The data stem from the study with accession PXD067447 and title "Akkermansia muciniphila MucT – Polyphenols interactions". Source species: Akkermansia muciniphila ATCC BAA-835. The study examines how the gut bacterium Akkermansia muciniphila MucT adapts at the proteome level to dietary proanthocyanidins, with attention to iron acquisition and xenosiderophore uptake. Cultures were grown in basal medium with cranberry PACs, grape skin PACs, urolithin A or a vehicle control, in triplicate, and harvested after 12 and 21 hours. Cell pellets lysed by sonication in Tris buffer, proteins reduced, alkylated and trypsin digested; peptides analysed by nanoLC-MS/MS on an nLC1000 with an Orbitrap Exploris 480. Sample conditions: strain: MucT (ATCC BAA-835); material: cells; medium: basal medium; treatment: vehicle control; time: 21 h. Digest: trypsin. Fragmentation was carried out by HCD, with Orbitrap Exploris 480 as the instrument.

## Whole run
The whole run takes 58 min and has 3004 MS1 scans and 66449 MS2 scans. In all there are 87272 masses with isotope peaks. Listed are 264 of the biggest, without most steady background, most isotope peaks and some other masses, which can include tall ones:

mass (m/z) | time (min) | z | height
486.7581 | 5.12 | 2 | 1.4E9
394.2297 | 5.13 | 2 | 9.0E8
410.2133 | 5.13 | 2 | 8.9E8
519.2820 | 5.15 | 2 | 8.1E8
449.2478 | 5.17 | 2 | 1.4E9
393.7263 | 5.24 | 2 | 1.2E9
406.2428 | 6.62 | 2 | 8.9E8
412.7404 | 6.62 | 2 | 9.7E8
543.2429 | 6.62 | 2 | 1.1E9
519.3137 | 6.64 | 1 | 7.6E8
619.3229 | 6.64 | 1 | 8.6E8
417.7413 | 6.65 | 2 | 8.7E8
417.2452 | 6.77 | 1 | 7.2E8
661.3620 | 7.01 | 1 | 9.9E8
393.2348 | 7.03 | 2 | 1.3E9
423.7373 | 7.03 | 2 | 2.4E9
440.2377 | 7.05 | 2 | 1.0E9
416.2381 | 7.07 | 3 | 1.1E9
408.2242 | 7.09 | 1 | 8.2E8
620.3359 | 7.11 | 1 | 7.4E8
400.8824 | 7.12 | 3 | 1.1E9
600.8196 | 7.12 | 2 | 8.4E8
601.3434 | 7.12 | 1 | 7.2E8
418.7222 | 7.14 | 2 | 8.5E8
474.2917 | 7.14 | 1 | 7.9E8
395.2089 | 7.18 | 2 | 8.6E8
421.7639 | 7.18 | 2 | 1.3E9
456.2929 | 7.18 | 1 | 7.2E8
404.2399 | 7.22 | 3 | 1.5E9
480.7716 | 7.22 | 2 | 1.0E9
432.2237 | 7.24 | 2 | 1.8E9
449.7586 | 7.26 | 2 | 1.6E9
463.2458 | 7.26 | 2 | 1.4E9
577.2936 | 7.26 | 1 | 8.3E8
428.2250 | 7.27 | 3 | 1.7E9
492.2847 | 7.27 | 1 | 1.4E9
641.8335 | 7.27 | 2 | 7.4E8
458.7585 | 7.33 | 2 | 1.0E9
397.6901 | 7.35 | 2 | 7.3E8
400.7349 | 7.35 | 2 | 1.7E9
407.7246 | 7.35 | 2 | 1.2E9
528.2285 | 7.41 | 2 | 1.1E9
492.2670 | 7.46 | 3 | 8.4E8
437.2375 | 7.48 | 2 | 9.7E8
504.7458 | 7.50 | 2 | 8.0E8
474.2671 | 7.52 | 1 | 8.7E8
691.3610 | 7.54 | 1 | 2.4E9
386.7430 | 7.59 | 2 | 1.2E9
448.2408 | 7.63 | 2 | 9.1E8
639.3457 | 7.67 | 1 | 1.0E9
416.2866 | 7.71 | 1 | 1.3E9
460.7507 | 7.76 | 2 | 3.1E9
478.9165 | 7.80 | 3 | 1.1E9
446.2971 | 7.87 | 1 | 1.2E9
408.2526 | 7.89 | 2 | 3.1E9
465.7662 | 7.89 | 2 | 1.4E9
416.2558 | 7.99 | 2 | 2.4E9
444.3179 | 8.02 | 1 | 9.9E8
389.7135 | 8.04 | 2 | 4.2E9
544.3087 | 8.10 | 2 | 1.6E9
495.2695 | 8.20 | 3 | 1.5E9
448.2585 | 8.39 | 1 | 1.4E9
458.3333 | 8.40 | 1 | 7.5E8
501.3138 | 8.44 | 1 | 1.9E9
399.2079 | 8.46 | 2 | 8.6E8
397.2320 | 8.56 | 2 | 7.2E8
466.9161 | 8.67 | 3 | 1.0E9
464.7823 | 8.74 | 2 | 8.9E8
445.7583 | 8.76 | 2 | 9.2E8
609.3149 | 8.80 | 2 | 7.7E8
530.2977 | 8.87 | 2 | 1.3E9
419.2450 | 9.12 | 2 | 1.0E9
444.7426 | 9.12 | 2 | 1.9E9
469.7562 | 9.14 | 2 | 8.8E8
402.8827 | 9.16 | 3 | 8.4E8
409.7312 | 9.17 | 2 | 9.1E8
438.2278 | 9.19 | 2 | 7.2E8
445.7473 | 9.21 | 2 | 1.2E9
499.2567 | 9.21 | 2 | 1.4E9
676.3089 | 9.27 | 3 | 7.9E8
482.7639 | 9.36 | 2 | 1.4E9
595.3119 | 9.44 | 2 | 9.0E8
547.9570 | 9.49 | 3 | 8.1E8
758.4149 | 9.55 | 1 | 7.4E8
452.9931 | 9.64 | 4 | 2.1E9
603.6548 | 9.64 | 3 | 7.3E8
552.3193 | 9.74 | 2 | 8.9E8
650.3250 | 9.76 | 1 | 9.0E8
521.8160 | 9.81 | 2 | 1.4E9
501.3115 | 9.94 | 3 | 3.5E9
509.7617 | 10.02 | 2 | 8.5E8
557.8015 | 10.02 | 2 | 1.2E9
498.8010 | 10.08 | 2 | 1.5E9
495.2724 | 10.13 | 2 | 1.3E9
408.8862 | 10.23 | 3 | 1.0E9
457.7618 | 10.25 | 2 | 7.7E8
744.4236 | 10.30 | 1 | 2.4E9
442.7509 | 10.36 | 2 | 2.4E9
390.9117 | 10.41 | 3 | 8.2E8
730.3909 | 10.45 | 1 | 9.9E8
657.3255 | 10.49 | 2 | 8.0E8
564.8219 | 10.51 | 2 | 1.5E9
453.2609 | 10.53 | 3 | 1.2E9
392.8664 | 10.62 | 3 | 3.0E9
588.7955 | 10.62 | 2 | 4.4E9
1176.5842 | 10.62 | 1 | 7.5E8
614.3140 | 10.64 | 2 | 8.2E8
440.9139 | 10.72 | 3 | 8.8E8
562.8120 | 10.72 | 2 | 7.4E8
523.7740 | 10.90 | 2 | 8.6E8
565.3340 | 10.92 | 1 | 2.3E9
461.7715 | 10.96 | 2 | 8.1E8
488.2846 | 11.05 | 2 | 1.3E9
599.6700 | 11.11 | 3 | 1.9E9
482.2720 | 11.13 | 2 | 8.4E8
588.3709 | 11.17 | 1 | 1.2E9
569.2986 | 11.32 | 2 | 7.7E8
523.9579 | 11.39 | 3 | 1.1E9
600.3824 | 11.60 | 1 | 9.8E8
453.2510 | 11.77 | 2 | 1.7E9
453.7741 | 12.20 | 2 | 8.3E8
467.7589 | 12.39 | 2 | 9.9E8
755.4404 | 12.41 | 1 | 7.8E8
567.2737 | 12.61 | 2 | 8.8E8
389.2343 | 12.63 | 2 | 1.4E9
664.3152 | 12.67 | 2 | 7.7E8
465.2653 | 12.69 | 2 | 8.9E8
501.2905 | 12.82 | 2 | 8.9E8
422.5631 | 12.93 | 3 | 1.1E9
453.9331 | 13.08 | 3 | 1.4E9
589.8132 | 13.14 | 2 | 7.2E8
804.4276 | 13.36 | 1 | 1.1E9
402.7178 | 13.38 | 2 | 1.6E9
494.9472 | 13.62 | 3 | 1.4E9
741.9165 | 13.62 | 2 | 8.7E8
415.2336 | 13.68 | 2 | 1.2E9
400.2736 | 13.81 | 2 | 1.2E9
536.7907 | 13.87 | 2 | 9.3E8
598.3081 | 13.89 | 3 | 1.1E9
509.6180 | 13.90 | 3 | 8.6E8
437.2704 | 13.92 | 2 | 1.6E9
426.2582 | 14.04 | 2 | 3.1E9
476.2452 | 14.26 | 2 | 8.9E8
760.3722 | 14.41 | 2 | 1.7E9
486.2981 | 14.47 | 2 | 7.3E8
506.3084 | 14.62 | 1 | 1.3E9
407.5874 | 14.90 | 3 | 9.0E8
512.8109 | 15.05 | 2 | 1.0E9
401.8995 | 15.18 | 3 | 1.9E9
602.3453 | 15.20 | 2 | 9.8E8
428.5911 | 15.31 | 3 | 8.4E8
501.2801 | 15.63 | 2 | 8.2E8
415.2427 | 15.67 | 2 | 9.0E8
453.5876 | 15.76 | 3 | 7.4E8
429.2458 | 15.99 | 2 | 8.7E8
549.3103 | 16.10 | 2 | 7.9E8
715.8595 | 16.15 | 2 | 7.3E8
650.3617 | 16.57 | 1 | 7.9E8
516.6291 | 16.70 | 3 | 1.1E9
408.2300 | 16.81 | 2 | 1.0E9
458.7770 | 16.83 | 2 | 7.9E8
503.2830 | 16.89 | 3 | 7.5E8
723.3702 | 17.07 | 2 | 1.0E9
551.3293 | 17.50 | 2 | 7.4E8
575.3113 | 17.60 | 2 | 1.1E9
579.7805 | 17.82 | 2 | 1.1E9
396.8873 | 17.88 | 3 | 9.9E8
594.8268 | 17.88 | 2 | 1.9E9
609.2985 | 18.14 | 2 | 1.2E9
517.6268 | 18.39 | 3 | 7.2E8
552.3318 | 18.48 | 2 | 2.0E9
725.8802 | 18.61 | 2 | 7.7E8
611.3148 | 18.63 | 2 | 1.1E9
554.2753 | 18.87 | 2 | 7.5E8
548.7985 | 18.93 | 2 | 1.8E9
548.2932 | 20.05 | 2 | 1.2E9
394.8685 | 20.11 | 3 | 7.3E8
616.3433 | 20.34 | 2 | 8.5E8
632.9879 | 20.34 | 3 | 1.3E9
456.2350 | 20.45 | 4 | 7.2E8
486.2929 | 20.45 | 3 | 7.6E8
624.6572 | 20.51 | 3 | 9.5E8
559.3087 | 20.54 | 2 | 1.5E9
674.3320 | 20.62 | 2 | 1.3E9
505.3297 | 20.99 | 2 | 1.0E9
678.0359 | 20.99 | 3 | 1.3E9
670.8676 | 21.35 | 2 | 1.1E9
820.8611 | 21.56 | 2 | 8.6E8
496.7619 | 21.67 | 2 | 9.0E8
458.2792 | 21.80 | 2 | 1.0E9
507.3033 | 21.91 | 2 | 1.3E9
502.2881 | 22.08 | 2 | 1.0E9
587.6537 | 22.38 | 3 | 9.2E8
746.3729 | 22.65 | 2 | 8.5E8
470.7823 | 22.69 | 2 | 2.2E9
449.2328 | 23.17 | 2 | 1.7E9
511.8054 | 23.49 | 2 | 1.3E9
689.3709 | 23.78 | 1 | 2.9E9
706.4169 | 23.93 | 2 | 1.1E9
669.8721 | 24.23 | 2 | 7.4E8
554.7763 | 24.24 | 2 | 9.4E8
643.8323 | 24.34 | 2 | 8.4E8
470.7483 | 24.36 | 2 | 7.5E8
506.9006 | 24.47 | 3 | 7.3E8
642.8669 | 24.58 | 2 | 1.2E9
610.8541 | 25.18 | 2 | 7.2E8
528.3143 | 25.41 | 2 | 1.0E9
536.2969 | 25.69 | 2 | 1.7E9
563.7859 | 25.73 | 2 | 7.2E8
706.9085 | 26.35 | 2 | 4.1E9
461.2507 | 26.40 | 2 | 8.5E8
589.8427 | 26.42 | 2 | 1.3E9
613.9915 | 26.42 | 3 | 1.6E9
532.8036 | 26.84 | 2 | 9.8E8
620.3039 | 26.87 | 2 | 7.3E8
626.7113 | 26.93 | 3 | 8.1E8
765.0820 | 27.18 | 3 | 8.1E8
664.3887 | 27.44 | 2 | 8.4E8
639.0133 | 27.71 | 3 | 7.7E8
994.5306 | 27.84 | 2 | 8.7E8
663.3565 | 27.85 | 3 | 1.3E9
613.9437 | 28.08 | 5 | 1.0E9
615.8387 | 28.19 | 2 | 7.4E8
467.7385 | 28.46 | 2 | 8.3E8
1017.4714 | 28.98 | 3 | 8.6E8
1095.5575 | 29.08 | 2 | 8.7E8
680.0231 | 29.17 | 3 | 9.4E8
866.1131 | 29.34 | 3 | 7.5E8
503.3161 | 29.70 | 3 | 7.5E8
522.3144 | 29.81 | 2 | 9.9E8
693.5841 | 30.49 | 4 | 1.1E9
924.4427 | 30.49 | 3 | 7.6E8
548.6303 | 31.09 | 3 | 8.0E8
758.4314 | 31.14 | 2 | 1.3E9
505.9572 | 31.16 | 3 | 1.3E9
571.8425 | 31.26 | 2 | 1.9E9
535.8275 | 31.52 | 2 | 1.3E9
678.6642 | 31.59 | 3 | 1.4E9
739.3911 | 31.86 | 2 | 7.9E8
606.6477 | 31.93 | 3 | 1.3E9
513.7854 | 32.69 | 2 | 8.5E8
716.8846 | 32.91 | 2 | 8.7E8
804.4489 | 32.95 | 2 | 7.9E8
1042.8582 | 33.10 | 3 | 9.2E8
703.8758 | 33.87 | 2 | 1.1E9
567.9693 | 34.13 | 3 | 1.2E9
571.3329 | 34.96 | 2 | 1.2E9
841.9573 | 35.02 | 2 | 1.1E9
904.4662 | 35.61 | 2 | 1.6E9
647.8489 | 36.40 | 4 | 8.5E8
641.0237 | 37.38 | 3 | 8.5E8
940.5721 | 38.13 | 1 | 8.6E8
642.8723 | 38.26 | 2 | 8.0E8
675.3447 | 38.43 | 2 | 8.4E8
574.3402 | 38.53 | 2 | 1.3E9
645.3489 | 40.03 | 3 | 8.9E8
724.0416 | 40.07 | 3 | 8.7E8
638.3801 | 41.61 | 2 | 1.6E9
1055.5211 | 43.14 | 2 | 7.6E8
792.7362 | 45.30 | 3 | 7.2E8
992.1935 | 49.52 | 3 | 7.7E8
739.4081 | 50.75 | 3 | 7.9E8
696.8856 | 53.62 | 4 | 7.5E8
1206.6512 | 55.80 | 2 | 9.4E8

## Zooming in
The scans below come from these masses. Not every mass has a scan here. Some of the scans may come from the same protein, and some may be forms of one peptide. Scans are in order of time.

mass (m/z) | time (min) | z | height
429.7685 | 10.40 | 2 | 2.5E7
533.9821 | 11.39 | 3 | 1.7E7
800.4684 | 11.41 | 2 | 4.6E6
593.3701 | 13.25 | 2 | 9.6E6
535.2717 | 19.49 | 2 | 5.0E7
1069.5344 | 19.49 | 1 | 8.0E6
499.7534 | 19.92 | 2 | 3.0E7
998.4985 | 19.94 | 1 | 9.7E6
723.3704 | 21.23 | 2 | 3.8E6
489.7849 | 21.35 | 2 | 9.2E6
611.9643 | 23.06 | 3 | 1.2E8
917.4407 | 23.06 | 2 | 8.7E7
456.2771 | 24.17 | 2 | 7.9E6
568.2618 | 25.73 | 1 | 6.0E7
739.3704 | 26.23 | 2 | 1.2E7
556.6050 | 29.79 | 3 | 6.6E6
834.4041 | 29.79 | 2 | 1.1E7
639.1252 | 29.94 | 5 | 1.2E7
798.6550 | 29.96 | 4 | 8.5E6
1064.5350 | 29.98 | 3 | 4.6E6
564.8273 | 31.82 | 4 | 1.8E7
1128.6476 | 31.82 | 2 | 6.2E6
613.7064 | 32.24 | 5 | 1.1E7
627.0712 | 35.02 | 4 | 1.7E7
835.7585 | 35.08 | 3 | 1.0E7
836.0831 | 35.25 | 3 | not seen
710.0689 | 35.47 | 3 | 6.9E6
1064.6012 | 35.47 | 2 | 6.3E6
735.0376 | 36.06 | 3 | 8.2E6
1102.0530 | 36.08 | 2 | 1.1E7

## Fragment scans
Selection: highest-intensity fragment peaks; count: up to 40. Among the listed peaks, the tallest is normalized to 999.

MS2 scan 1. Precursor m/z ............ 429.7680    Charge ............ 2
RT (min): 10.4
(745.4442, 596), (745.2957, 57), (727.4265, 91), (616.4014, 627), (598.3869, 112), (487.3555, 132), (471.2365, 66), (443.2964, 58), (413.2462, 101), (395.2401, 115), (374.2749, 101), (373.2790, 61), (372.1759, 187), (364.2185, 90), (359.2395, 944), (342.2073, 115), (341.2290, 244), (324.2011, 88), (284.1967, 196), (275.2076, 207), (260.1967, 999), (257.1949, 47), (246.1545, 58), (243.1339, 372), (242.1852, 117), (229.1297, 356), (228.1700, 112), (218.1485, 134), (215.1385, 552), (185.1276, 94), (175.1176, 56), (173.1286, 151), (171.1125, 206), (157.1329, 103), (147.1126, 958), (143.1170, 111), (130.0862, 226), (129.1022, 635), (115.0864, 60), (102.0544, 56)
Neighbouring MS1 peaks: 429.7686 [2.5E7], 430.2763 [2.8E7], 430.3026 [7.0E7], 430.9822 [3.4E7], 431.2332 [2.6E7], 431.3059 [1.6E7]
Explained peaks:
y1: 147.1126
y1-H2O: 129.1022
y5: 616.4014
y6: 745.4442
a2: 215.1385
b2: 243.1339
y1-NH3: 130.0862
y2: 275.2076
b3: 372.1759
y4: 487.3555
internal-VK: 228.1700
y5-H2O: 598.3869
y3: 374.2749
y6-H2O: 727.4265
y6-H2O(2+): 364.2185
imm E: 102.0544
y2-H2O: 257.1949
Candidates:
* LEELVKK - 99%
Protein: UDP-glucose 6-dehydrogenase (Amuc_1435, B2UKY4)

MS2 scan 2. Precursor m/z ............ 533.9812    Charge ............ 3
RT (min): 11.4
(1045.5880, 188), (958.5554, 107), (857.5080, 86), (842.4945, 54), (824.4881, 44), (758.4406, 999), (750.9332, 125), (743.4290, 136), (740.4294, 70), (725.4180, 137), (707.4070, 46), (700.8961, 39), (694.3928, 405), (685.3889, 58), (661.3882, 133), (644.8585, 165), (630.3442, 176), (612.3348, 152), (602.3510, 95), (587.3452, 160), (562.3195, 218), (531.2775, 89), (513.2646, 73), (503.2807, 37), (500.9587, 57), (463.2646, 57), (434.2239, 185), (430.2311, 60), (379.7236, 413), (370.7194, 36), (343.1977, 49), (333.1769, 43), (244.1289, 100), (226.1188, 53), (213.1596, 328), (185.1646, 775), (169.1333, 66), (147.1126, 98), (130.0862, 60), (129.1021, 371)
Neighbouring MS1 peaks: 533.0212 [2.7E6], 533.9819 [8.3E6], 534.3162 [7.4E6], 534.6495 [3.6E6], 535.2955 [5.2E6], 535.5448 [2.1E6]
Explained peaks:
y7: 758.4406
a2: 185.1646
y7(2+): 379.7236
y13(2+): 694.3928
y1-H2O: 129.1021
b2: 213.1596
y5: 562.3195
y10: 1045.5880
y4: 434.2239
y12(2+): 644.8585
y11(2+): 587.3452
internal-PVKTGE: 612.3348
b7-H2O: 725.4180
b7: 743.4290
y6: 661.3882
y14(2+): 750.9332
y9: 958.5554
internal-DK: 244.1289
y1: 147.1126
y8: 857.5080
y7-H2O: 740.4294
internal-VDKS: 430.2311
y1-NH3: 130.0862
y13-H2O(2+): 685.3889
y14(3+): 500.9587
y13(3+): 463.2646
b8: 842.4945
internal-VDK: 343.1977
b8-H2O: 824.4881
y3: 333.1769
y7-H2O(2+): 370.7194
Candidates:
* VIVDKSTVPVKTGEK - 99%
Protein: UDP-glucose 6-dehydrogenase (Amuc_1435, B2UKY4)

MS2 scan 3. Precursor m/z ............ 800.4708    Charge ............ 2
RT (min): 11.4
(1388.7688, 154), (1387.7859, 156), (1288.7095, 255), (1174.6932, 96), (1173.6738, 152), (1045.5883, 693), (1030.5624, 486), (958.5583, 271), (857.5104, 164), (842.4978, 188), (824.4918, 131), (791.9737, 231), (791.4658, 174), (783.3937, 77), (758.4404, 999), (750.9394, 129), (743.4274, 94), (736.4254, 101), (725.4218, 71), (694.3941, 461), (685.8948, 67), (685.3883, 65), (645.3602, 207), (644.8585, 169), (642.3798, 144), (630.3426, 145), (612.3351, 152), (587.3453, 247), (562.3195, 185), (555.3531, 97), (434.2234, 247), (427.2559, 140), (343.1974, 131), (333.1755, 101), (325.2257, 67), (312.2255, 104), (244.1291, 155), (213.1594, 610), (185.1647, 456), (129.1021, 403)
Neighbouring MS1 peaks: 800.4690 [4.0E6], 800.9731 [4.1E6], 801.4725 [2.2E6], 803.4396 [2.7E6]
Same neutral mass as scan 2, at another charge and at about the same time. The peaks in common include scan 2's y7, y8, y9, y10, y11(2+), y12(2+), y13(2+) and y14(2+).
Explained peaks:
y7: 758.4404
y10: 1045.5883
b2: 213.1594
y13(2+): 694.3941
a2: 185.1647
y1-H2O: 129.1021
y9: 958.5583
y12: 1288.7095
y11(2+): 587.3453
y4: 434.2234
precursor-H2O(2+) 13C: 791.9737
y12(2+) 13C: 645.3602
b8: 842.4978
y5: 562.3195
precursor-H2O(2+): 791.4658
y12(2+): 644.8585
y8: 857.5104
y13: 1387.7859
internal-DK: 244.1291
y11: 1173.6738
internal-PVKTGE: 612.3351
b6: 642.3798
b4: 427.2559
internal-VDK: 343.1974
b8-H2O: 824.4918
y14(2+): 750.9394
b3: 312.2255
y3: 333.1755
b5: 555.3531
b7: 743.4274
b7-H2O: 725.4218
internal-PVK: 325.2257
y13-H2O(2+) 13C: 685.8948
y13-H2O(2+): 685.3883
Candidates:
* VIVDKSTVPVKTGEK - 99%
Protein: UDP-glucose 6-dehydrogenase (Amuc_1435, B2UKY4)

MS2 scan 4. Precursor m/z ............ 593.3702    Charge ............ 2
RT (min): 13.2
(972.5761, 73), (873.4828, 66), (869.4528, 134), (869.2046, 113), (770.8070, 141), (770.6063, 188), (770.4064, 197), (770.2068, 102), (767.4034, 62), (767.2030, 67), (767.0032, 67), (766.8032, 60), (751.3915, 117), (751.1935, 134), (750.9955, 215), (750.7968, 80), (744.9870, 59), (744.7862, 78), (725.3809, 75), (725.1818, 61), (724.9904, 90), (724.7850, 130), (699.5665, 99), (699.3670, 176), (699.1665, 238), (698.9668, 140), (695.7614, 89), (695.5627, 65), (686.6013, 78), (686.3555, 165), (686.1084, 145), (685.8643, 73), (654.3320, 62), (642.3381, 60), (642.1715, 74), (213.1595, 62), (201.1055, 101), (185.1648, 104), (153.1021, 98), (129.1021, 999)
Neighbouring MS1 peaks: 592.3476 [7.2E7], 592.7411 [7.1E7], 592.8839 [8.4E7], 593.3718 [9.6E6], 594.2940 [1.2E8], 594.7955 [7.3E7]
Explained peaks:
y1-H2O: 129.1021
a2: 185.1648
y9: 972.5761
b2: 213.1595
Candidates:
* VIVDKSTVPVK selected as M+1 - 35%
Protein: UDP-glucose 6-dehydrogenase (Amuc_1435, B2UKY4), if the peptide is right

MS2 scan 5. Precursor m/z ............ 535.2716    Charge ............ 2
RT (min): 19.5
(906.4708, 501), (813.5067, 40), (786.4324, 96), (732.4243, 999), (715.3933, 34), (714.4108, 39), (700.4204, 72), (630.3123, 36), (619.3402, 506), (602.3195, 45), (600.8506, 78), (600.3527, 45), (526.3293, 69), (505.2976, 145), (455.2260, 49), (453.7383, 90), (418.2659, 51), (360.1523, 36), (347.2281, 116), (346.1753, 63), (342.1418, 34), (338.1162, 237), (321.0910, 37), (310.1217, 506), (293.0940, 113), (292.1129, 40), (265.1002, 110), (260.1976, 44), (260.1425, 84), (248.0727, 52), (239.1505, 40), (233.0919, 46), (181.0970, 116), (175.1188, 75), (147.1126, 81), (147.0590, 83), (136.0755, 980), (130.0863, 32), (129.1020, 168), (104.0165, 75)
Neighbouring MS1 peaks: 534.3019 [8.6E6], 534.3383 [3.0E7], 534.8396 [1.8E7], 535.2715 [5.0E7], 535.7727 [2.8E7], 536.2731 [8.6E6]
Explained peaks:
y7: 732.4243
imm Y: 136.0755
a2: 310.1217
y6: 619.3402
y8: 906.4708
b2: 338.1162
y1-H2O: 129.1020
y5: 505.2976
y3: 347.2281
y8(2+): 453.7383
y1: 147.1126
y4: 418.2659
y6-NH3: 602.3195
y2: 260.1976
y7-H2O: 714.4108
internal-NSAS: 360.1523
y7-NH3: 715.3933
y1-NH3: 130.0863
Candidates:
* YC[Propionamide]INSASLK - 90%
Protein: Multifunctional fusion protein (msrB, B2UQK3)

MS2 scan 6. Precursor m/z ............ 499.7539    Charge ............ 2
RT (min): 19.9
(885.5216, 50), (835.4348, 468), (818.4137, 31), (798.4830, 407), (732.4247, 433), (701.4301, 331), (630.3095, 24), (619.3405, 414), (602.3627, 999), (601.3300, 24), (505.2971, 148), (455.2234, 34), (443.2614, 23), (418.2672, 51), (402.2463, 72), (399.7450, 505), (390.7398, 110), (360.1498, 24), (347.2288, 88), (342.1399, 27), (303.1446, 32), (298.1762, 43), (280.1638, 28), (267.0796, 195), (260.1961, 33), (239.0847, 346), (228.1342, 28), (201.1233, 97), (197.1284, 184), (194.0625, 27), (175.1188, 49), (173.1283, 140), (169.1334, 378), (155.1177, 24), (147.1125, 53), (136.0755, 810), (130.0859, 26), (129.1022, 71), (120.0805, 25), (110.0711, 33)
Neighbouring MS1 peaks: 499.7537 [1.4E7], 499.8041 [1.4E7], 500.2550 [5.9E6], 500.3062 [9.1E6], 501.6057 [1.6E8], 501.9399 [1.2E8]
Compared with scan 5, the neutral mass is about 71.04 Da lighter. The peaks in common include that scan's y1, y2, y3, y4, y5, y6 and y7. Moved by the same mass: that scan's b2 to 267.0796, y8 to 835.4348.
Explained peaks:
imm Y: 136.0755
y8: 835.4348
y7: 732.4247
y6: 619.3405
a2: 239.0847
b2: 267.0796
y5: 505.2971
y4-NH3(2+): 201.1233
y3: 347.2288
y1-H2O: 129.1022
y1: 147.1125
y4: 418.2672
y2: 260.1961
y8-NH3: 818.4137
internal-IN: 228.1342
y1-NH3: 130.0859
y6-H2O: 601.3300
internal-NSAS: 360.1498
Candidates:
* YCINSASLK - 99%
Protein: Multifunctional fusion protein (msrB, B2UQK3)
Probable second peptide in the scan: LSPVTVQVR, 2+, precursor 499.80. Ions: y1 175.1188, b3 298.1762, y3 402.2463, y5 602.3627, y6 701.4301, y7 798.4830

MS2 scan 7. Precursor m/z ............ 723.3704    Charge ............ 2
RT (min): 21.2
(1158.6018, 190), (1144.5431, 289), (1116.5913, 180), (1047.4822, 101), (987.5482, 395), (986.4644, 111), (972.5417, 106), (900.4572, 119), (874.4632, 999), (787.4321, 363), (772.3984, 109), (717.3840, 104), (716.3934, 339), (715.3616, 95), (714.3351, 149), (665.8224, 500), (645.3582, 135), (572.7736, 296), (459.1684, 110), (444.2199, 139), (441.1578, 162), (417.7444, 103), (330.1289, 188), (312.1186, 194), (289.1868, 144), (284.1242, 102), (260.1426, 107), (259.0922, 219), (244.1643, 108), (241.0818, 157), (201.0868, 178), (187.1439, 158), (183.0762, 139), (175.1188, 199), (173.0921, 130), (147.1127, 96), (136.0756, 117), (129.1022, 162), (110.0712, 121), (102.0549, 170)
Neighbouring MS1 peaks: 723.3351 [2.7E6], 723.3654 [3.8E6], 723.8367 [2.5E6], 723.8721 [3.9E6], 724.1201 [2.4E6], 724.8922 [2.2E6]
Explained peaks:
y12: 1158.6018
imm E: 102.0549
y1-H2O: 129.1022
y2: 244.1643
a2: 260.1426
y10: 972.5417
y1: 147.1127
Candidates:
* LC[Propionamide]GEGAIVTATDPK - 40%
Protein: UDP-glucose 6-dehydrogenase (Amuc_1435, B2UKY4), if the peptide is right

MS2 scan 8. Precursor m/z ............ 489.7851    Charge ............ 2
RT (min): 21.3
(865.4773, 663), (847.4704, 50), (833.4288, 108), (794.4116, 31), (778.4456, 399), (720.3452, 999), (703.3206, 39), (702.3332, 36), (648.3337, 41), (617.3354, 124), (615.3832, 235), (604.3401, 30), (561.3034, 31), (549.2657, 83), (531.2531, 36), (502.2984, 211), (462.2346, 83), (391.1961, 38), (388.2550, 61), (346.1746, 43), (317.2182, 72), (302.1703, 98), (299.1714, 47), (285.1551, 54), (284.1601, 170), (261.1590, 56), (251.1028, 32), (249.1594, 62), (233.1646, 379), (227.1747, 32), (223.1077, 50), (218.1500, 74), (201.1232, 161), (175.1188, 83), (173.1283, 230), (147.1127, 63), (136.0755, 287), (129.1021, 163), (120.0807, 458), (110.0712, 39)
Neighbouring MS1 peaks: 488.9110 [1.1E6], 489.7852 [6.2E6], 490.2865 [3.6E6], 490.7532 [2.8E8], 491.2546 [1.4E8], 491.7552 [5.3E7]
Explained peaks:
y8: 865.4773
y7: 778.4456
imm Y: 136.0755
y6: 615.3832
a2: 173.1283
y5: 502.2984
y1-H2O: 129.1021
b2: 201.1232
internal-YINA: 462.2346
y2: 218.1500
y3: 317.2182
y1: 147.1127
y4: 388.2550
internal-NAV: 285.1551
internal-SY-CO: 223.1077
y8-H2O: 847.4704
internal-INA: 299.1714
b3-H2O: 346.1746
internal-YIN: 391.1961
internal-SY: 251.1028
Candidates:
* ISYINAVAK - 99%
Protein: UDP-glucose 6-dehydrogenase (Amuc_1435, B2UKY4)

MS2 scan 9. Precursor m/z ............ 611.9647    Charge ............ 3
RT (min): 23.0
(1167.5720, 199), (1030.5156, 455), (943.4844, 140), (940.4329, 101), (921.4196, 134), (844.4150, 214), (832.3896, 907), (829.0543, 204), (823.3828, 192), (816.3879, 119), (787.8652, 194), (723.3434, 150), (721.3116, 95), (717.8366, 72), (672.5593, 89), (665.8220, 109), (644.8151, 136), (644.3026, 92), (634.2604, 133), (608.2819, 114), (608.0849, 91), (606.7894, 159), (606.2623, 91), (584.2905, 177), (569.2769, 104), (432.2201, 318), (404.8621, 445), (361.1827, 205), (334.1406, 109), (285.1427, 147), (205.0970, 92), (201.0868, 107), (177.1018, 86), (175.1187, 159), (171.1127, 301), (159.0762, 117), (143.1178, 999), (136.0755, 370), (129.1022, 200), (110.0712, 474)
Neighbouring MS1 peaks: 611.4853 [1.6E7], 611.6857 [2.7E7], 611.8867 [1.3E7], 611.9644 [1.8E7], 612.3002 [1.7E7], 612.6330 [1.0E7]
Explained peaks:
a2: 143.1178
y15(2+): 832.3896
imm H: 110.0712
y10: 1030.5156
imm Y: 136.0755
b2: 171.1127
y8: 844.4150
y11: 1167.5720
y15-H2O(2+): 823.3828
y11(2+): 584.2905
y9: 943.4844
y12(2+): 665.8220
internal-GFE: 334.1406
y2-H2O: 201.0868
internal-GF: 205.0970
internal-GF-CO: 177.1018
Candidates:
* AVGFEYHSVGRPSVEEA - 90%
Protein: UDP-glucose 6-dehydrogenase (Amuc_1435, B2UKY4)

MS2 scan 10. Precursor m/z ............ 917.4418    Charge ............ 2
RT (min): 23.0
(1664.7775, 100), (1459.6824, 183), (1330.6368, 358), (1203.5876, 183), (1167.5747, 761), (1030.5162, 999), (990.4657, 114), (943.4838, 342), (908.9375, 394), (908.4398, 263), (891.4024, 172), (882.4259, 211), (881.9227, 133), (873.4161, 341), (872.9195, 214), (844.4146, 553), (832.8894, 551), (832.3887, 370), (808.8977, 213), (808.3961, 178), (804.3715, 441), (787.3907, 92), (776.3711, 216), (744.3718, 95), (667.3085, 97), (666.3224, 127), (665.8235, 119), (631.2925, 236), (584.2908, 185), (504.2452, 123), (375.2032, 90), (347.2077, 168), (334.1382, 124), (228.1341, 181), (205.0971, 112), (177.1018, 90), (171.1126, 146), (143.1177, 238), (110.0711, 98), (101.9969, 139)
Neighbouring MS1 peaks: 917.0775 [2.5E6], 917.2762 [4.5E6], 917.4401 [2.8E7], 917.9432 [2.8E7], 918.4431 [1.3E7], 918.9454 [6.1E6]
Same neutral mass as scan 9, in a different charge state and at about the same time. Recurring here: that scan's b2, y8, y9, y10, y11, y11(2+), y12(2+) and y15(2+).
Explained peaks:
y10: 1030.5162
y11: 1167.5747
y8: 844.4146
y15(2+) 13C: 832.8894
b7: 804.3715
precursor-H2O(2+) 13C: 908.9375
y15(2+): 832.3887
y12: 1330.6368
y9: 943.4838
y16-NH3(2+): 873.4161
precursor-H2O(2+): 908.4398
a2: 143.1177
y6: 631.2925
a7: 776.3711
b16(2+): 872.9195
b15(2+) 13C: 808.8977
y16(2+) 13C: 882.4259
y11(2+): 584.2908
b11: 1203.5876
y13: 1459.6824
b3: 228.1341
b15(2+): 808.3961
b8: 891.4024
a4: 347.2077
b2: 171.1126
y16(2+): 881.9227
y12(2+) 13C: 666.3224
internal-GFE: 334.1382
b5: 504.2452
y12(2+): 665.8235
b9: 990.4657
internal-GF: 205.0971
imm H: 110.0711
b6: 667.3085
y7: 787.3907
internal-GF-CO: 177.1018
b4: 375.2032
Candidates:
* AVGFEYHSVGRPSVEEA - 99%
Protein: UDP-glucose 6-dehydrogenase (Amuc_1435, B2UKY4)

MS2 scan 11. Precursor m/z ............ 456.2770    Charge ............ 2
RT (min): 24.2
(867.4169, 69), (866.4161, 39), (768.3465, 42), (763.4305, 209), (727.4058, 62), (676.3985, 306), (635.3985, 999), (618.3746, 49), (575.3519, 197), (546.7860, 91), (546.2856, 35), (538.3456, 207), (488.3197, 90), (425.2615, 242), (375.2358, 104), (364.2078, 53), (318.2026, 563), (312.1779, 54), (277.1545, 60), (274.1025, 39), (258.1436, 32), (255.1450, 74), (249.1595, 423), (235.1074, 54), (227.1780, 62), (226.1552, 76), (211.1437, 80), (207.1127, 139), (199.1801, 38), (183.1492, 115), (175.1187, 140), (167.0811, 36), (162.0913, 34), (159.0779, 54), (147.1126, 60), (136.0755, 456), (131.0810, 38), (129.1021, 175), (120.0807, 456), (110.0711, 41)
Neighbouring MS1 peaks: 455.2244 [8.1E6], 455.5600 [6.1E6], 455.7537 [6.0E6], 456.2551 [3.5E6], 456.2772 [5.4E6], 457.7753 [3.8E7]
Explained peaks:
y5: 635.3985
y5(2+): 318.2026
imm Y: 136.0755
a2: 249.1595
y3: 425.2615
y4: 538.3456
y1: 175.1187
internal-LP-CO: 183.1492
internal-LP: 211.1437
b2: 277.1545
y2: 312.1779
y5-NH3: 618.3746
imm H: 110.0711
Candidates:
* YLPLLHR - 99%
Protein: Multifunctional fusion protein (msrB, B2UQK3)

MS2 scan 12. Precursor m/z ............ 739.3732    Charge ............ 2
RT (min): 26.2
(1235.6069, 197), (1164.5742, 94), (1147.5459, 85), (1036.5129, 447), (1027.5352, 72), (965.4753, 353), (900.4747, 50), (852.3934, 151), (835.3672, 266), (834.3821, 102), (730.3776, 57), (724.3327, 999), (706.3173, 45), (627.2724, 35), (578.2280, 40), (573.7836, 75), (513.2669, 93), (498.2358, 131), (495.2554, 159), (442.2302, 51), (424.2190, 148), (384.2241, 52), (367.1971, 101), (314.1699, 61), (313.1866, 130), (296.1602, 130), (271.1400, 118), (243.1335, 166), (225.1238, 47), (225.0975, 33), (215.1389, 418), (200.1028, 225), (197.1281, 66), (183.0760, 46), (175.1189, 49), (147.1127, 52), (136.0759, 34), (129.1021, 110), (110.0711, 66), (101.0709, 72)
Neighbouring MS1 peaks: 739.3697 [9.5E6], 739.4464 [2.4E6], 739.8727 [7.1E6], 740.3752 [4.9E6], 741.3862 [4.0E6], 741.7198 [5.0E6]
Explained peaks:
y6: 724.3327
y9: 1036.5129
a2: 215.1389
y8: 965.4753
y7-NH3: 835.3672
internal-AQ: 200.1028
y11: 1235.6069
b2: 243.1335
b5-H2O: 495.2554
y7: 852.3934
b4-H2O: 424.2190
y4: 498.2358
internal-IAQ: 313.1866
b3-H2O: 296.1602
internal-AQA: 271.1400
y1-H2O: 129.1021
y7-H2O: 834.3821
y3: 367.1971
y10: 1164.5742
b5: 513.2669
y10-NH3: 1147.5459
y10-H2O(2+): 573.7836
imm Q: 101.0709
b3: 314.1699
y1: 147.1127
internal-IAQA: 384.2241
b4: 442.2302
b2-H2O: 225.1238
y6-H2O: 706.3173
internal-PEMGY: 578.2280
imm Y: 136.0759
Candidates:
* EIAQALQPEMGYK - 99%
Protein: UDP-glucose 6-dehydrogenase (Amuc_1435, B2UKY4)

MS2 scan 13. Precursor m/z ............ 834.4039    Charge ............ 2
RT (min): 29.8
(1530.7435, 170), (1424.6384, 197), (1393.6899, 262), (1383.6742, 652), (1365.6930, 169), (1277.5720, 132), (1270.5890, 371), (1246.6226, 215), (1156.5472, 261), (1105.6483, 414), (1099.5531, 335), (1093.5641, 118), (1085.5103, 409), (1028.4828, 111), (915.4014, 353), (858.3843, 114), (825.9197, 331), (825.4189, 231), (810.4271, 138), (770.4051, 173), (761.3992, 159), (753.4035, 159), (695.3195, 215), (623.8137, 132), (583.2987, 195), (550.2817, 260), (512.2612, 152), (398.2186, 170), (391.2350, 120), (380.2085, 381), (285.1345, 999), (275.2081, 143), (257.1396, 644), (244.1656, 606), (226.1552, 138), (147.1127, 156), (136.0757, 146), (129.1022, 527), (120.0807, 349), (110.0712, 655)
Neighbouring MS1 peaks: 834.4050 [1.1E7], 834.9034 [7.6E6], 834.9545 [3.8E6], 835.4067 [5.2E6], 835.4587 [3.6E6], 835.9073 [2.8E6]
Explained peaks:
b2: 285.1345
imm H: 110.0712
y14: 1383.6742
a2: 257.1396
y2: 244.1656
y1-H2O: 129.1022
y11: 1085.5103
b3-H2O: 380.2085
y13: 1270.5890
y9: 915.4014
imm F: 120.0807
y12: 1156.5472
y7: 695.3195
b14: 1424.6384
b5: 583.2987
b3: 398.2186
y15: 1530.7435
b7: 753.4035
y1: 147.1127
b4: 512.2612
imm Y: 136.0757
b8: 810.4271
y2-H2O: 226.1552
b13: 1277.5720
y3: 391.2350
y8: 858.3843
y10: 1028.4828
Candidates:
* HFLNAGLGYGGSCFPK - 99%
Protein: UDP-glucose 6-dehydrogenase (Amuc_1435, B2UKY4)

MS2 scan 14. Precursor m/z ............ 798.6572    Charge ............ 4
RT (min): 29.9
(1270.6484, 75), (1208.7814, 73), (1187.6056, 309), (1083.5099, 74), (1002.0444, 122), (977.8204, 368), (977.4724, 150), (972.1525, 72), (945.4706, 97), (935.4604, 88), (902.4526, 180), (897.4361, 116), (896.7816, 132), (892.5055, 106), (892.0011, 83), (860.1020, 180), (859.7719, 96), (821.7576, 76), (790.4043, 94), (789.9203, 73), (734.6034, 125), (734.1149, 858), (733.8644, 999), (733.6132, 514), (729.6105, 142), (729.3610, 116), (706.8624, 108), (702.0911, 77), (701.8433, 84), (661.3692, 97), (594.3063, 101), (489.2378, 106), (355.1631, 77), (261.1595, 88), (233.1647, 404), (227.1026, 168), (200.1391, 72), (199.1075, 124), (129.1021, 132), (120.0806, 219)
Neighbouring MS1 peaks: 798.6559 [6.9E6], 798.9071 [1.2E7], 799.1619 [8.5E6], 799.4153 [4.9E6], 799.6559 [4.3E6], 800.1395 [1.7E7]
Explained peaks:
y25(4+) 13C: 733.8644
y25(4+) 13C2: 734.1149
y25(4+): 733.6132
a2: 233.1647
y25(3+): 977.8204
imm F: 120.0806
y23(3+): 902.4526
y22(3+) 13C: 860.1020
y1-H2O: 129.1021
y17(2+): 1002.0444
y15(2+) 13C: 892.5055
y11(2+): 661.3692
y24(3+): 945.4706
y22(3+): 859.7719
b2: 261.1595
y15(2+): 892.0011
internal-PEQ: 355.1631
Candidates:
* FIPEQDMEAQGYGKYLPLLHREGTDRK - 90%
Protein: Multifunctional fusion protein (msrB, B2UQK3)

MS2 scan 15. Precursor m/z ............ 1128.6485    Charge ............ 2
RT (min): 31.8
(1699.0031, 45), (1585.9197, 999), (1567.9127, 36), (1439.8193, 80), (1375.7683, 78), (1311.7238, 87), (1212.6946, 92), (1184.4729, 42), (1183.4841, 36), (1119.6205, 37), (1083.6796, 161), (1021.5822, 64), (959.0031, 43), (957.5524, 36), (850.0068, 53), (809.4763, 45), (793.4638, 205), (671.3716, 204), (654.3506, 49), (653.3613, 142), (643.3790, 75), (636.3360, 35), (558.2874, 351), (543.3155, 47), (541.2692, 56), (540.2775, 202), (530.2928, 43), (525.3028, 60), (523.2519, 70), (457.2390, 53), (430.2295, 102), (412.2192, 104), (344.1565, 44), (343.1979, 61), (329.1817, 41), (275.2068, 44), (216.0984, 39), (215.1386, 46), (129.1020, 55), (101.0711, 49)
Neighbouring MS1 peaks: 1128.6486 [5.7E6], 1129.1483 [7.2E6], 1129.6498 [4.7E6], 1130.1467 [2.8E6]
Explained peaks:
y13: 1585.9197
b6: 558.2874
y13(2+): 793.4638
b7: 671.3716
b6-H2O: 540.2775
y9: 1083.6796
b7-H2O: 653.3613
b4-H2O: 412.2192
b4: 430.2295
a7: 643.3790
y18(2+): 1021.5822
b3: 343.1979
y1-H2O: 129.1020
y14(2+): 850.0068
imm Q: 101.0711
b7-NH3: 654.3506
b2: 215.1386
y14: 1699.0031
y2: 275.2068
internal-QSGA: 344.1565
a6: 530.2928
internal-LQS: 329.1817
internal-QS: 216.0984
y13-H2O: 1567.9127
y17(2+): 957.5524
Candidates:
* TLQSGAIPIYEPKLEELVKK - 90%
Protein: UDP-glucose 6-dehydrogenase (Amuc_1435, B2UKY4)

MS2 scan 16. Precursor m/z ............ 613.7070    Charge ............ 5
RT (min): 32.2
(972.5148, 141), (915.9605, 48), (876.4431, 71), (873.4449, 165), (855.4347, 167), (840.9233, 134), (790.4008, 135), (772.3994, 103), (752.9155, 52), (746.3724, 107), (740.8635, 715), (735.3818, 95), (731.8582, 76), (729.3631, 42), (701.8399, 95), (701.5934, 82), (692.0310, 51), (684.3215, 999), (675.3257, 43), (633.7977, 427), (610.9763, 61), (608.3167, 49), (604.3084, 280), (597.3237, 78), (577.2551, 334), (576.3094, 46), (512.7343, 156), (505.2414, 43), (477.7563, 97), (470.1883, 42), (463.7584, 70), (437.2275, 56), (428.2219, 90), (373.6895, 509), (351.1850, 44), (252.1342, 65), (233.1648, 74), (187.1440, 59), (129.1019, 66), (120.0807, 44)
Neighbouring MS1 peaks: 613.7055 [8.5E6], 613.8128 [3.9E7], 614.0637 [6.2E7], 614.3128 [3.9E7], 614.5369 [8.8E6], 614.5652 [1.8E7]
Explained peaks:
y5: 577.2551
y10(2+): 597.3237
a2: 233.1648
y18(3+): 692.0310
imm F: 120.0807
Candidates:
* FIPEQDMEAQGYGKYLPLLHREGTDR selected as M+1 - 40%
Protein: Multifunctional fusion protein (msrB, B2UQK3), if the peptide is right

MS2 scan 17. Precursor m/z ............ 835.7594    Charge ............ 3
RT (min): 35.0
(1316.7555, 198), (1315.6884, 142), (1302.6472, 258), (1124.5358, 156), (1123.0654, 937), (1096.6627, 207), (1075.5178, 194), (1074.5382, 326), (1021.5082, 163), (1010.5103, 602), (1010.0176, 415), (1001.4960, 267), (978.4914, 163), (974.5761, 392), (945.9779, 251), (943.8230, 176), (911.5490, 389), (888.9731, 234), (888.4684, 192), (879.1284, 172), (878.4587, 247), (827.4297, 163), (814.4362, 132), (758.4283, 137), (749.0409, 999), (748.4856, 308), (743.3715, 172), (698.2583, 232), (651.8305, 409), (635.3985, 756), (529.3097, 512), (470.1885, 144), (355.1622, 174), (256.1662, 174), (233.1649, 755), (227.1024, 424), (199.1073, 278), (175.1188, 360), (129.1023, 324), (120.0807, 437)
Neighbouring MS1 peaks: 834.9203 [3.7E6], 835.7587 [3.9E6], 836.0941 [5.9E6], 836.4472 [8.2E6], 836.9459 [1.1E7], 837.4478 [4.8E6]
Explained peaks:
y19(3+): 749.0409
y19(2+): 1123.0654
y5: 635.3985
a2: 233.1649
y17(2+) 13C: 1010.5103
imm F: 120.0807
internal-PE: 227.1024
y17(2+): 1010.0176
y7: 911.5490
y1: 175.1188
y18(2+): 1074.5382
y6: 748.4856
internal-PE-CO: 199.1073
y17-NH3(2+): 1001.4960
y16(2+): 945.9779
y15(2+) 13C: 888.9731
y9: 1096.6627
y11: 1316.7555
y15(2+): 888.4684
internal-PEQ: 355.1622
internal-PEQD: 470.1885
y13(2+): 758.4283
y14-NH3(2+): 814.4362
Candidates:
* FIPEQDMEAQGYGKYLPLLHR - 99%
Protein: Multifunctional fusion protein (msrB, B2UQK3)

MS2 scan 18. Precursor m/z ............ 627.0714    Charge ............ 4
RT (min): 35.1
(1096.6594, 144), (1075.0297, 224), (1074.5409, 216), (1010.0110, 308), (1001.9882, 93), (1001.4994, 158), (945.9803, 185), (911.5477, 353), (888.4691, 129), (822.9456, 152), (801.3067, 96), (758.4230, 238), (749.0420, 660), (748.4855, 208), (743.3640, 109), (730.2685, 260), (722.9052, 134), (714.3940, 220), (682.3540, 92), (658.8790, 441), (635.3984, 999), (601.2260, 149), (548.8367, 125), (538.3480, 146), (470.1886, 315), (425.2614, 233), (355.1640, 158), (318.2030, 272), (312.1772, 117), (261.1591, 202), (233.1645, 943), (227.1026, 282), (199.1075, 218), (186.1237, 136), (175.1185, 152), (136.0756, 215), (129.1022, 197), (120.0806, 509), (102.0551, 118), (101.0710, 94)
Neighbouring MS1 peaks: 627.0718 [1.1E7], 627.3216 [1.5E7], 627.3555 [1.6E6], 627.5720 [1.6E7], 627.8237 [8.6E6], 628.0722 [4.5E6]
Same neutral mass as scan 17, in a different charge state and at about the same time. The peaks in common include scan 17's y7, y9, y13(2+), y15(2+), y16(2+), y17(2+), y18(2+) and y19(3+).
Explained peaks:
y5: 635.3984
a2: 233.1645
y19(3+): 749.0420
imm F: 120.0806
y11(2+): 658.8790
y7: 911.5477
internal-PEQD: 470.1886
y17(2+): 1010.0110
internal-PE: 227.1026
y5(2+): 318.2030
internal-PEQDME: 730.2685
y13(2+): 758.4230
y3: 425.2614
y12-NH3(2+): 714.3940
internal-PE-CO: 199.1075
y18(2+): 1074.5409
imm Y: 136.0756
y6: 748.4855
b2: 261.1591
y16(2+): 945.9803
internal-PEQ: 355.1640
y17-NH3(2+): 1001.4994
y1: 175.1185
y14(2+): 822.9456
internal-PEQDM: 601.2260
y4: 538.3480
y9: 1096.6594
internal-GK: 186.1237
y12(2+): 722.9052
y15(2+): 888.4691
y9(2+): 548.8367
imm E: 102.0551
y2: 312.1772
imm Q: 101.0710
Candidates:
* FIPEQDMEAQGYGKYLPLLHR - 99%
Protein: Multifunctional fusion protein (msrB, B2UQK3)

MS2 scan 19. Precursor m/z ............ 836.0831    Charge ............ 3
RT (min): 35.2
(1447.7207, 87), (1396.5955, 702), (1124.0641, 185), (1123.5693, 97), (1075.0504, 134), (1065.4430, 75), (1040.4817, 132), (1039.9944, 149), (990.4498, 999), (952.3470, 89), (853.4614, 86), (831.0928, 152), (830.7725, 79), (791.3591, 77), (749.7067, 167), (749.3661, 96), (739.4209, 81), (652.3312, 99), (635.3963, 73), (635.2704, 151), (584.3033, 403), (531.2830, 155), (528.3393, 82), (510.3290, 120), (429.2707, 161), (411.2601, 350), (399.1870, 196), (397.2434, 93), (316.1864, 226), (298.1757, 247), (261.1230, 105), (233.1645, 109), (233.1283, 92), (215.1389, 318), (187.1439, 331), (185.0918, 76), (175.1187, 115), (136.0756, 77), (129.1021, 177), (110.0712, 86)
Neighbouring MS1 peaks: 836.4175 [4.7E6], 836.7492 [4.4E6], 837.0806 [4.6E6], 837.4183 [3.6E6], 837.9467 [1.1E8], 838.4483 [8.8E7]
Explained peaks:
y19(2+) 13C: 1124.0641
y19(3+) 13C: 749.7067
y1: 175.1187
a2: 233.1645
y19(2+): 1123.5693
y19(3+): 749.3661
imm H: 110.0712
imm Y: 136.0756
y5: 635.3963
Candidates:
* FIPEQ[Deamidated]DMEAQGYGKYLPLLHR - 15%
* FIPEQDMEAQ[Deamidated]GYGKYLPLLHR - 10%
* FIPEQDMEAQGYGKYLPLLHR selected as M+1 - 5%
Protein: Multifunctional fusion protein (msrB, B2UQK3), if the peptide is right

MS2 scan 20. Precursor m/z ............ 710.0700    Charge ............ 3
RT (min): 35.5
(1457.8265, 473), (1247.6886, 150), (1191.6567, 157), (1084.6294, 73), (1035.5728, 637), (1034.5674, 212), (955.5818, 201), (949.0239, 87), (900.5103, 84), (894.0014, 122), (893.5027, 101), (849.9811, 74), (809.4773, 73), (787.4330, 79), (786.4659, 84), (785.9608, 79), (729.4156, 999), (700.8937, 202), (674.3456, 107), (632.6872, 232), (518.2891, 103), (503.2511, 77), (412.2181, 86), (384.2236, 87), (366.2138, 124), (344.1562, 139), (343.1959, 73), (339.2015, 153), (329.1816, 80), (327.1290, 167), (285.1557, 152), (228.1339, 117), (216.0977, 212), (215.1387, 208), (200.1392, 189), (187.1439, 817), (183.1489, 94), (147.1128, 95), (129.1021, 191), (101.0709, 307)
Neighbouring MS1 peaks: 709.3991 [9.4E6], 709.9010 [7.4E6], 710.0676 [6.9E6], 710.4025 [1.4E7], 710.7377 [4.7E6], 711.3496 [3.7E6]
Relative to scan 15, the neutral mass is about 128.09 Da lighter. Recurring here: scan 15's b2 and b3. Moved by the same mass, divided by the ion's charge: that scan's y2 to 147.1128 (y1 here), y9 to 955.5818 (y8 here), y13 to 1457.8265 (y12 here), y13(2+) to 729.4156 (y12(2+) here), y14(2+) to 785.9608 (y13(2+) here).
Explained peaks:
y12(2+): 729.4156
a2: 187.1439
y12: 1457.8265
imm Q: 101.0709
internal-QS: 216.0977
b2: 215.1387
y8: 955.5818
y1-H2O: 129.1021
internal-GAIP: 339.2015
y10: 1247.6886
internal-QSGA: 344.1562
y16(2+) 13C: 894.0014
y16(2+): 893.5027
y1: 147.1128
y17-NH3(2+): 949.0239
b4-H2O: 412.2181
y13(2+) 13C: 786.4659
internal-LQS: 329.1816
y13(2+): 785.9608
internal-PIYE: 503.2511
y15(2+): 849.9811
b3: 343.1959
y9: 1084.6294
Candidates:
* TLQSGAIPIYEPKLEELVK - 99%
Protein: UDP-glucose 6-dehydrogenase (Amuc_1435, B2UKY4)

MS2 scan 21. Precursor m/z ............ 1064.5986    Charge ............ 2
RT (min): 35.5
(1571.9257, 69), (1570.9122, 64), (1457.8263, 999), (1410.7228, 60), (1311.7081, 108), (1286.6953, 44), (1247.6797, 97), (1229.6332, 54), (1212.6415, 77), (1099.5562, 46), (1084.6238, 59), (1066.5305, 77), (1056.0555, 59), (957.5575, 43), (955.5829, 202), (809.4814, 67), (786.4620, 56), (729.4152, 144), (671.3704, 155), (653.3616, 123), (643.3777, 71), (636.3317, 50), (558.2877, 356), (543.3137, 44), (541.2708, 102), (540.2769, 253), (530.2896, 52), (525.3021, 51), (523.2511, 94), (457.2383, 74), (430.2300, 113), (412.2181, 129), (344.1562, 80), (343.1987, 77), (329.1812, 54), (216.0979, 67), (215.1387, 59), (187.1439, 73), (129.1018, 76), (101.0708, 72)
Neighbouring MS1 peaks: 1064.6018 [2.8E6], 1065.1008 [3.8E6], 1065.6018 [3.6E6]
Same neutral mass as scan 20, in a different charge state and at about the same time. The peaks in common include scan 20's b2, b3, y8, y9, y10, y12 and y12(2+).
Explained peaks:
y12: 1457.8263
b6: 558.2877
b6-H2O: 540.2769
y8: 955.5829
b7: 671.3704
y12(2+): 729.4152
b4-H2O: 412.2181
b7-H2O: 653.3616
b4: 430.2300
y10: 1247.6797
internal-QSGA: 344.1562
b3: 343.1987
y1-H2O: 129.1018
a2: 187.1439
imm Q: 101.0708
a7: 643.3777
y13 13C: 1571.9257
internal-QS: 216.0979
y13: 1570.9122
b2: 215.1387
y9: 1084.6238
internal-LQS: 329.1812
a6: 530.2896
Candidates:
* TLQSGAIPIYEPKLEELVK - 90%
Protein: UDP-glucose 6-dehydrogenase (Amuc_1435, B2UKY4)

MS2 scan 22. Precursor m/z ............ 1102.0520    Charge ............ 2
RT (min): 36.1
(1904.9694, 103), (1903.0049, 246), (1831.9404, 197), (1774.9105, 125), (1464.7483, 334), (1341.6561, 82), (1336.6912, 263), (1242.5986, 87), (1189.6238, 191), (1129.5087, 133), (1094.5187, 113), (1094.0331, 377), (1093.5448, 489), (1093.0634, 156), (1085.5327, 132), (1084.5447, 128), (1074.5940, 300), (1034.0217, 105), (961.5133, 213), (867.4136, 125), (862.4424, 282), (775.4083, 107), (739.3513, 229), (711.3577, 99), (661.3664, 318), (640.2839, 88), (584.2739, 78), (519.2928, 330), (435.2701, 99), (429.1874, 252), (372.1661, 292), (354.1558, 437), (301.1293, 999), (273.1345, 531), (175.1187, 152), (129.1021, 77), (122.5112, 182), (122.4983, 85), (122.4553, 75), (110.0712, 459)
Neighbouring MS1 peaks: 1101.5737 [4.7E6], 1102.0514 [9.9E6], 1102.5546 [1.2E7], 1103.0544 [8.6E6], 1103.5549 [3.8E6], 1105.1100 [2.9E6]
Explained peaks:
b2: 301.1293
a2: 273.1345
precursor-NH3(2+): 1093.5448
imm H: 110.0712
b3-H2O: 354.1558
y12: 1464.7483
y5: 661.3664
y9: 1074.5940
b3: 372.1661
y7: 862.4424
y11: 1336.6912
b4: 429.1874
b7: 739.3513
y8: 961.5133
y16: 1831.9404
y10: 1189.6238
y1: 175.1187
b10: 1129.5087
y15: 1774.9105
b8: 867.4136
y6: 775.4083
y3: 435.2701
a7: 711.3577
b6: 640.2839
b11: 1242.5986
b12: 1341.6561
Candidates:
* HYAGPNVQFDIVSNPEFLR - 99%
Protein: UDP-glucose 6-dehydrogenase (Amuc_1435, B2UKY4)

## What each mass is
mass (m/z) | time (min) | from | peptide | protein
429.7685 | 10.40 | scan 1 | LEELVKK | UDP-glucose 6-dehydrogenase (B2UKY4)
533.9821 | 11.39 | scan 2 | VIVDKSTVPVKTGEK | UDP-glucose 6-dehydrogenase (B2UKY4)
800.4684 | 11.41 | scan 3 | VIVDKSTVPVKTGEK | UDP-glucose 6-dehydrogenase (B2UKY4)
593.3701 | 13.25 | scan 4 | VIVDKSTVPVK selected as M+1 (only a guess) | UDP-glucose 6-dehydrogenase (B2UKY4), if the peptide is right
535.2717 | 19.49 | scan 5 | YC[Propionamide]INSASLK | msrB
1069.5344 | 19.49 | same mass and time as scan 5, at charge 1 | YC[Propionamide]INSASLK | msrB
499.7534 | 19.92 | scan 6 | YCINSASLK | msrB
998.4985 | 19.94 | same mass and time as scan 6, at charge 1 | YCINSASLK | msrB
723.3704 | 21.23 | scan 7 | LC[Propionamide]GEGAIVTATDPK (only a guess) | UDP-glucose 6-dehydrogenase (B2UKY4), if the peptide is right
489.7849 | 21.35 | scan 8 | ISYINAVAK | UDP-glucose 6-dehydrogenase (B2UKY4)
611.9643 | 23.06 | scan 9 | AVGFEYHSVGRPSVEEA | UDP-glucose 6-dehydrogenase (B2UKY4)
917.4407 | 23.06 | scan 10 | AVGFEYHSVGRPSVEEA | UDP-glucose 6-dehydrogenase (B2UKY4)
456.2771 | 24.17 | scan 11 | YLPLLHR | msrB
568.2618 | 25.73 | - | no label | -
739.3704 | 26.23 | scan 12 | EIAQALQPEMGYK | UDP-glucose 6-dehydrogenase (B2UKY4)
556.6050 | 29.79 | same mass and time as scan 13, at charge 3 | HFLNAGLGYGGSCFPK | UDP-glucose 6-dehydrogenase (B2UKY4)
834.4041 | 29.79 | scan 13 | HFLNAGLGYGGSCFPK | UDP-glucose 6-dehydrogenase (B2UKY4)
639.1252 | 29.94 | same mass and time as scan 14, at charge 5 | FIPEQDMEAQGYGKYLPLLHREGTDRK | msrB
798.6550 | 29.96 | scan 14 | FIPEQDMEAQGYGKYLPLLHREGTDRK | msrB
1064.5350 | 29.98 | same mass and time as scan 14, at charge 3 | FIPEQDMEAQGYGKYLPLLHREGTDRK | msrB
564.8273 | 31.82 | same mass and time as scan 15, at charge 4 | TLQSGAIPIYEPKLEELVKK | UDP-glucose 6-dehydrogenase (B2UKY4)
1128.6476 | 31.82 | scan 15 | TLQSGAIPIYEPKLEELVKK | UDP-glucose 6-dehydrogenase (B2UKY4)
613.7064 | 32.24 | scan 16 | FIPEQDMEAQGYGKYLPLLHREGTDR selected as M+1 (only a guess) | msrB, if the peptide is right
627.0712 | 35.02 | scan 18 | FIPEQDMEAQGYGKYLPLLHR | msrB
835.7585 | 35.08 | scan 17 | FIPEQDMEAQGYGKYLPLLHR | msrB
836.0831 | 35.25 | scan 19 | FIPEQ[Deamidated]DMEAQGYGKYLPLLHR (only a guess) | msrB, if the peptide is right
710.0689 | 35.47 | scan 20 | TLQSGAIPIYEPKLEELVK | UDP-glucose 6-dehydrogenase (B2UKY4)
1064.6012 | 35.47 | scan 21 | TLQSGAIPIYEPKLEELVK | UDP-glucose 6-dehydrogenase (B2UKY4)
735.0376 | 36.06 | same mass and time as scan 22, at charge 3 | HYAGPNVQFDIVSNPEFLR | UDP-glucose 6-dehydrogenase (B2UKY4)
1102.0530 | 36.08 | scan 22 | HYAGPNVQFDIVSNPEFLR | UDP-glucose 6-dehydrogenase (B2UKY4)

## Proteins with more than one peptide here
- Scans 1, 2, 3, 8, 9, 10, 12, 13, 15, 20, 21 and 22: 9 peptides of UDP-glucose 6-dehydrogenase (Amuc_1435, B2UKY4). These scans cover residues 38-57, 105-132, 139-157, 218-226, 251-266 and 424-440 of its 440 residues. Scans 4 and 7 may belong here too.
- Scans 5, 6, 11, 14, 17 and 18: 4 peptides of Multifunctional fusion protein (msrB, B2UQK3). These scans cover residues 336-371 of its 375 residues. Scans 16 and 19 may belong here too.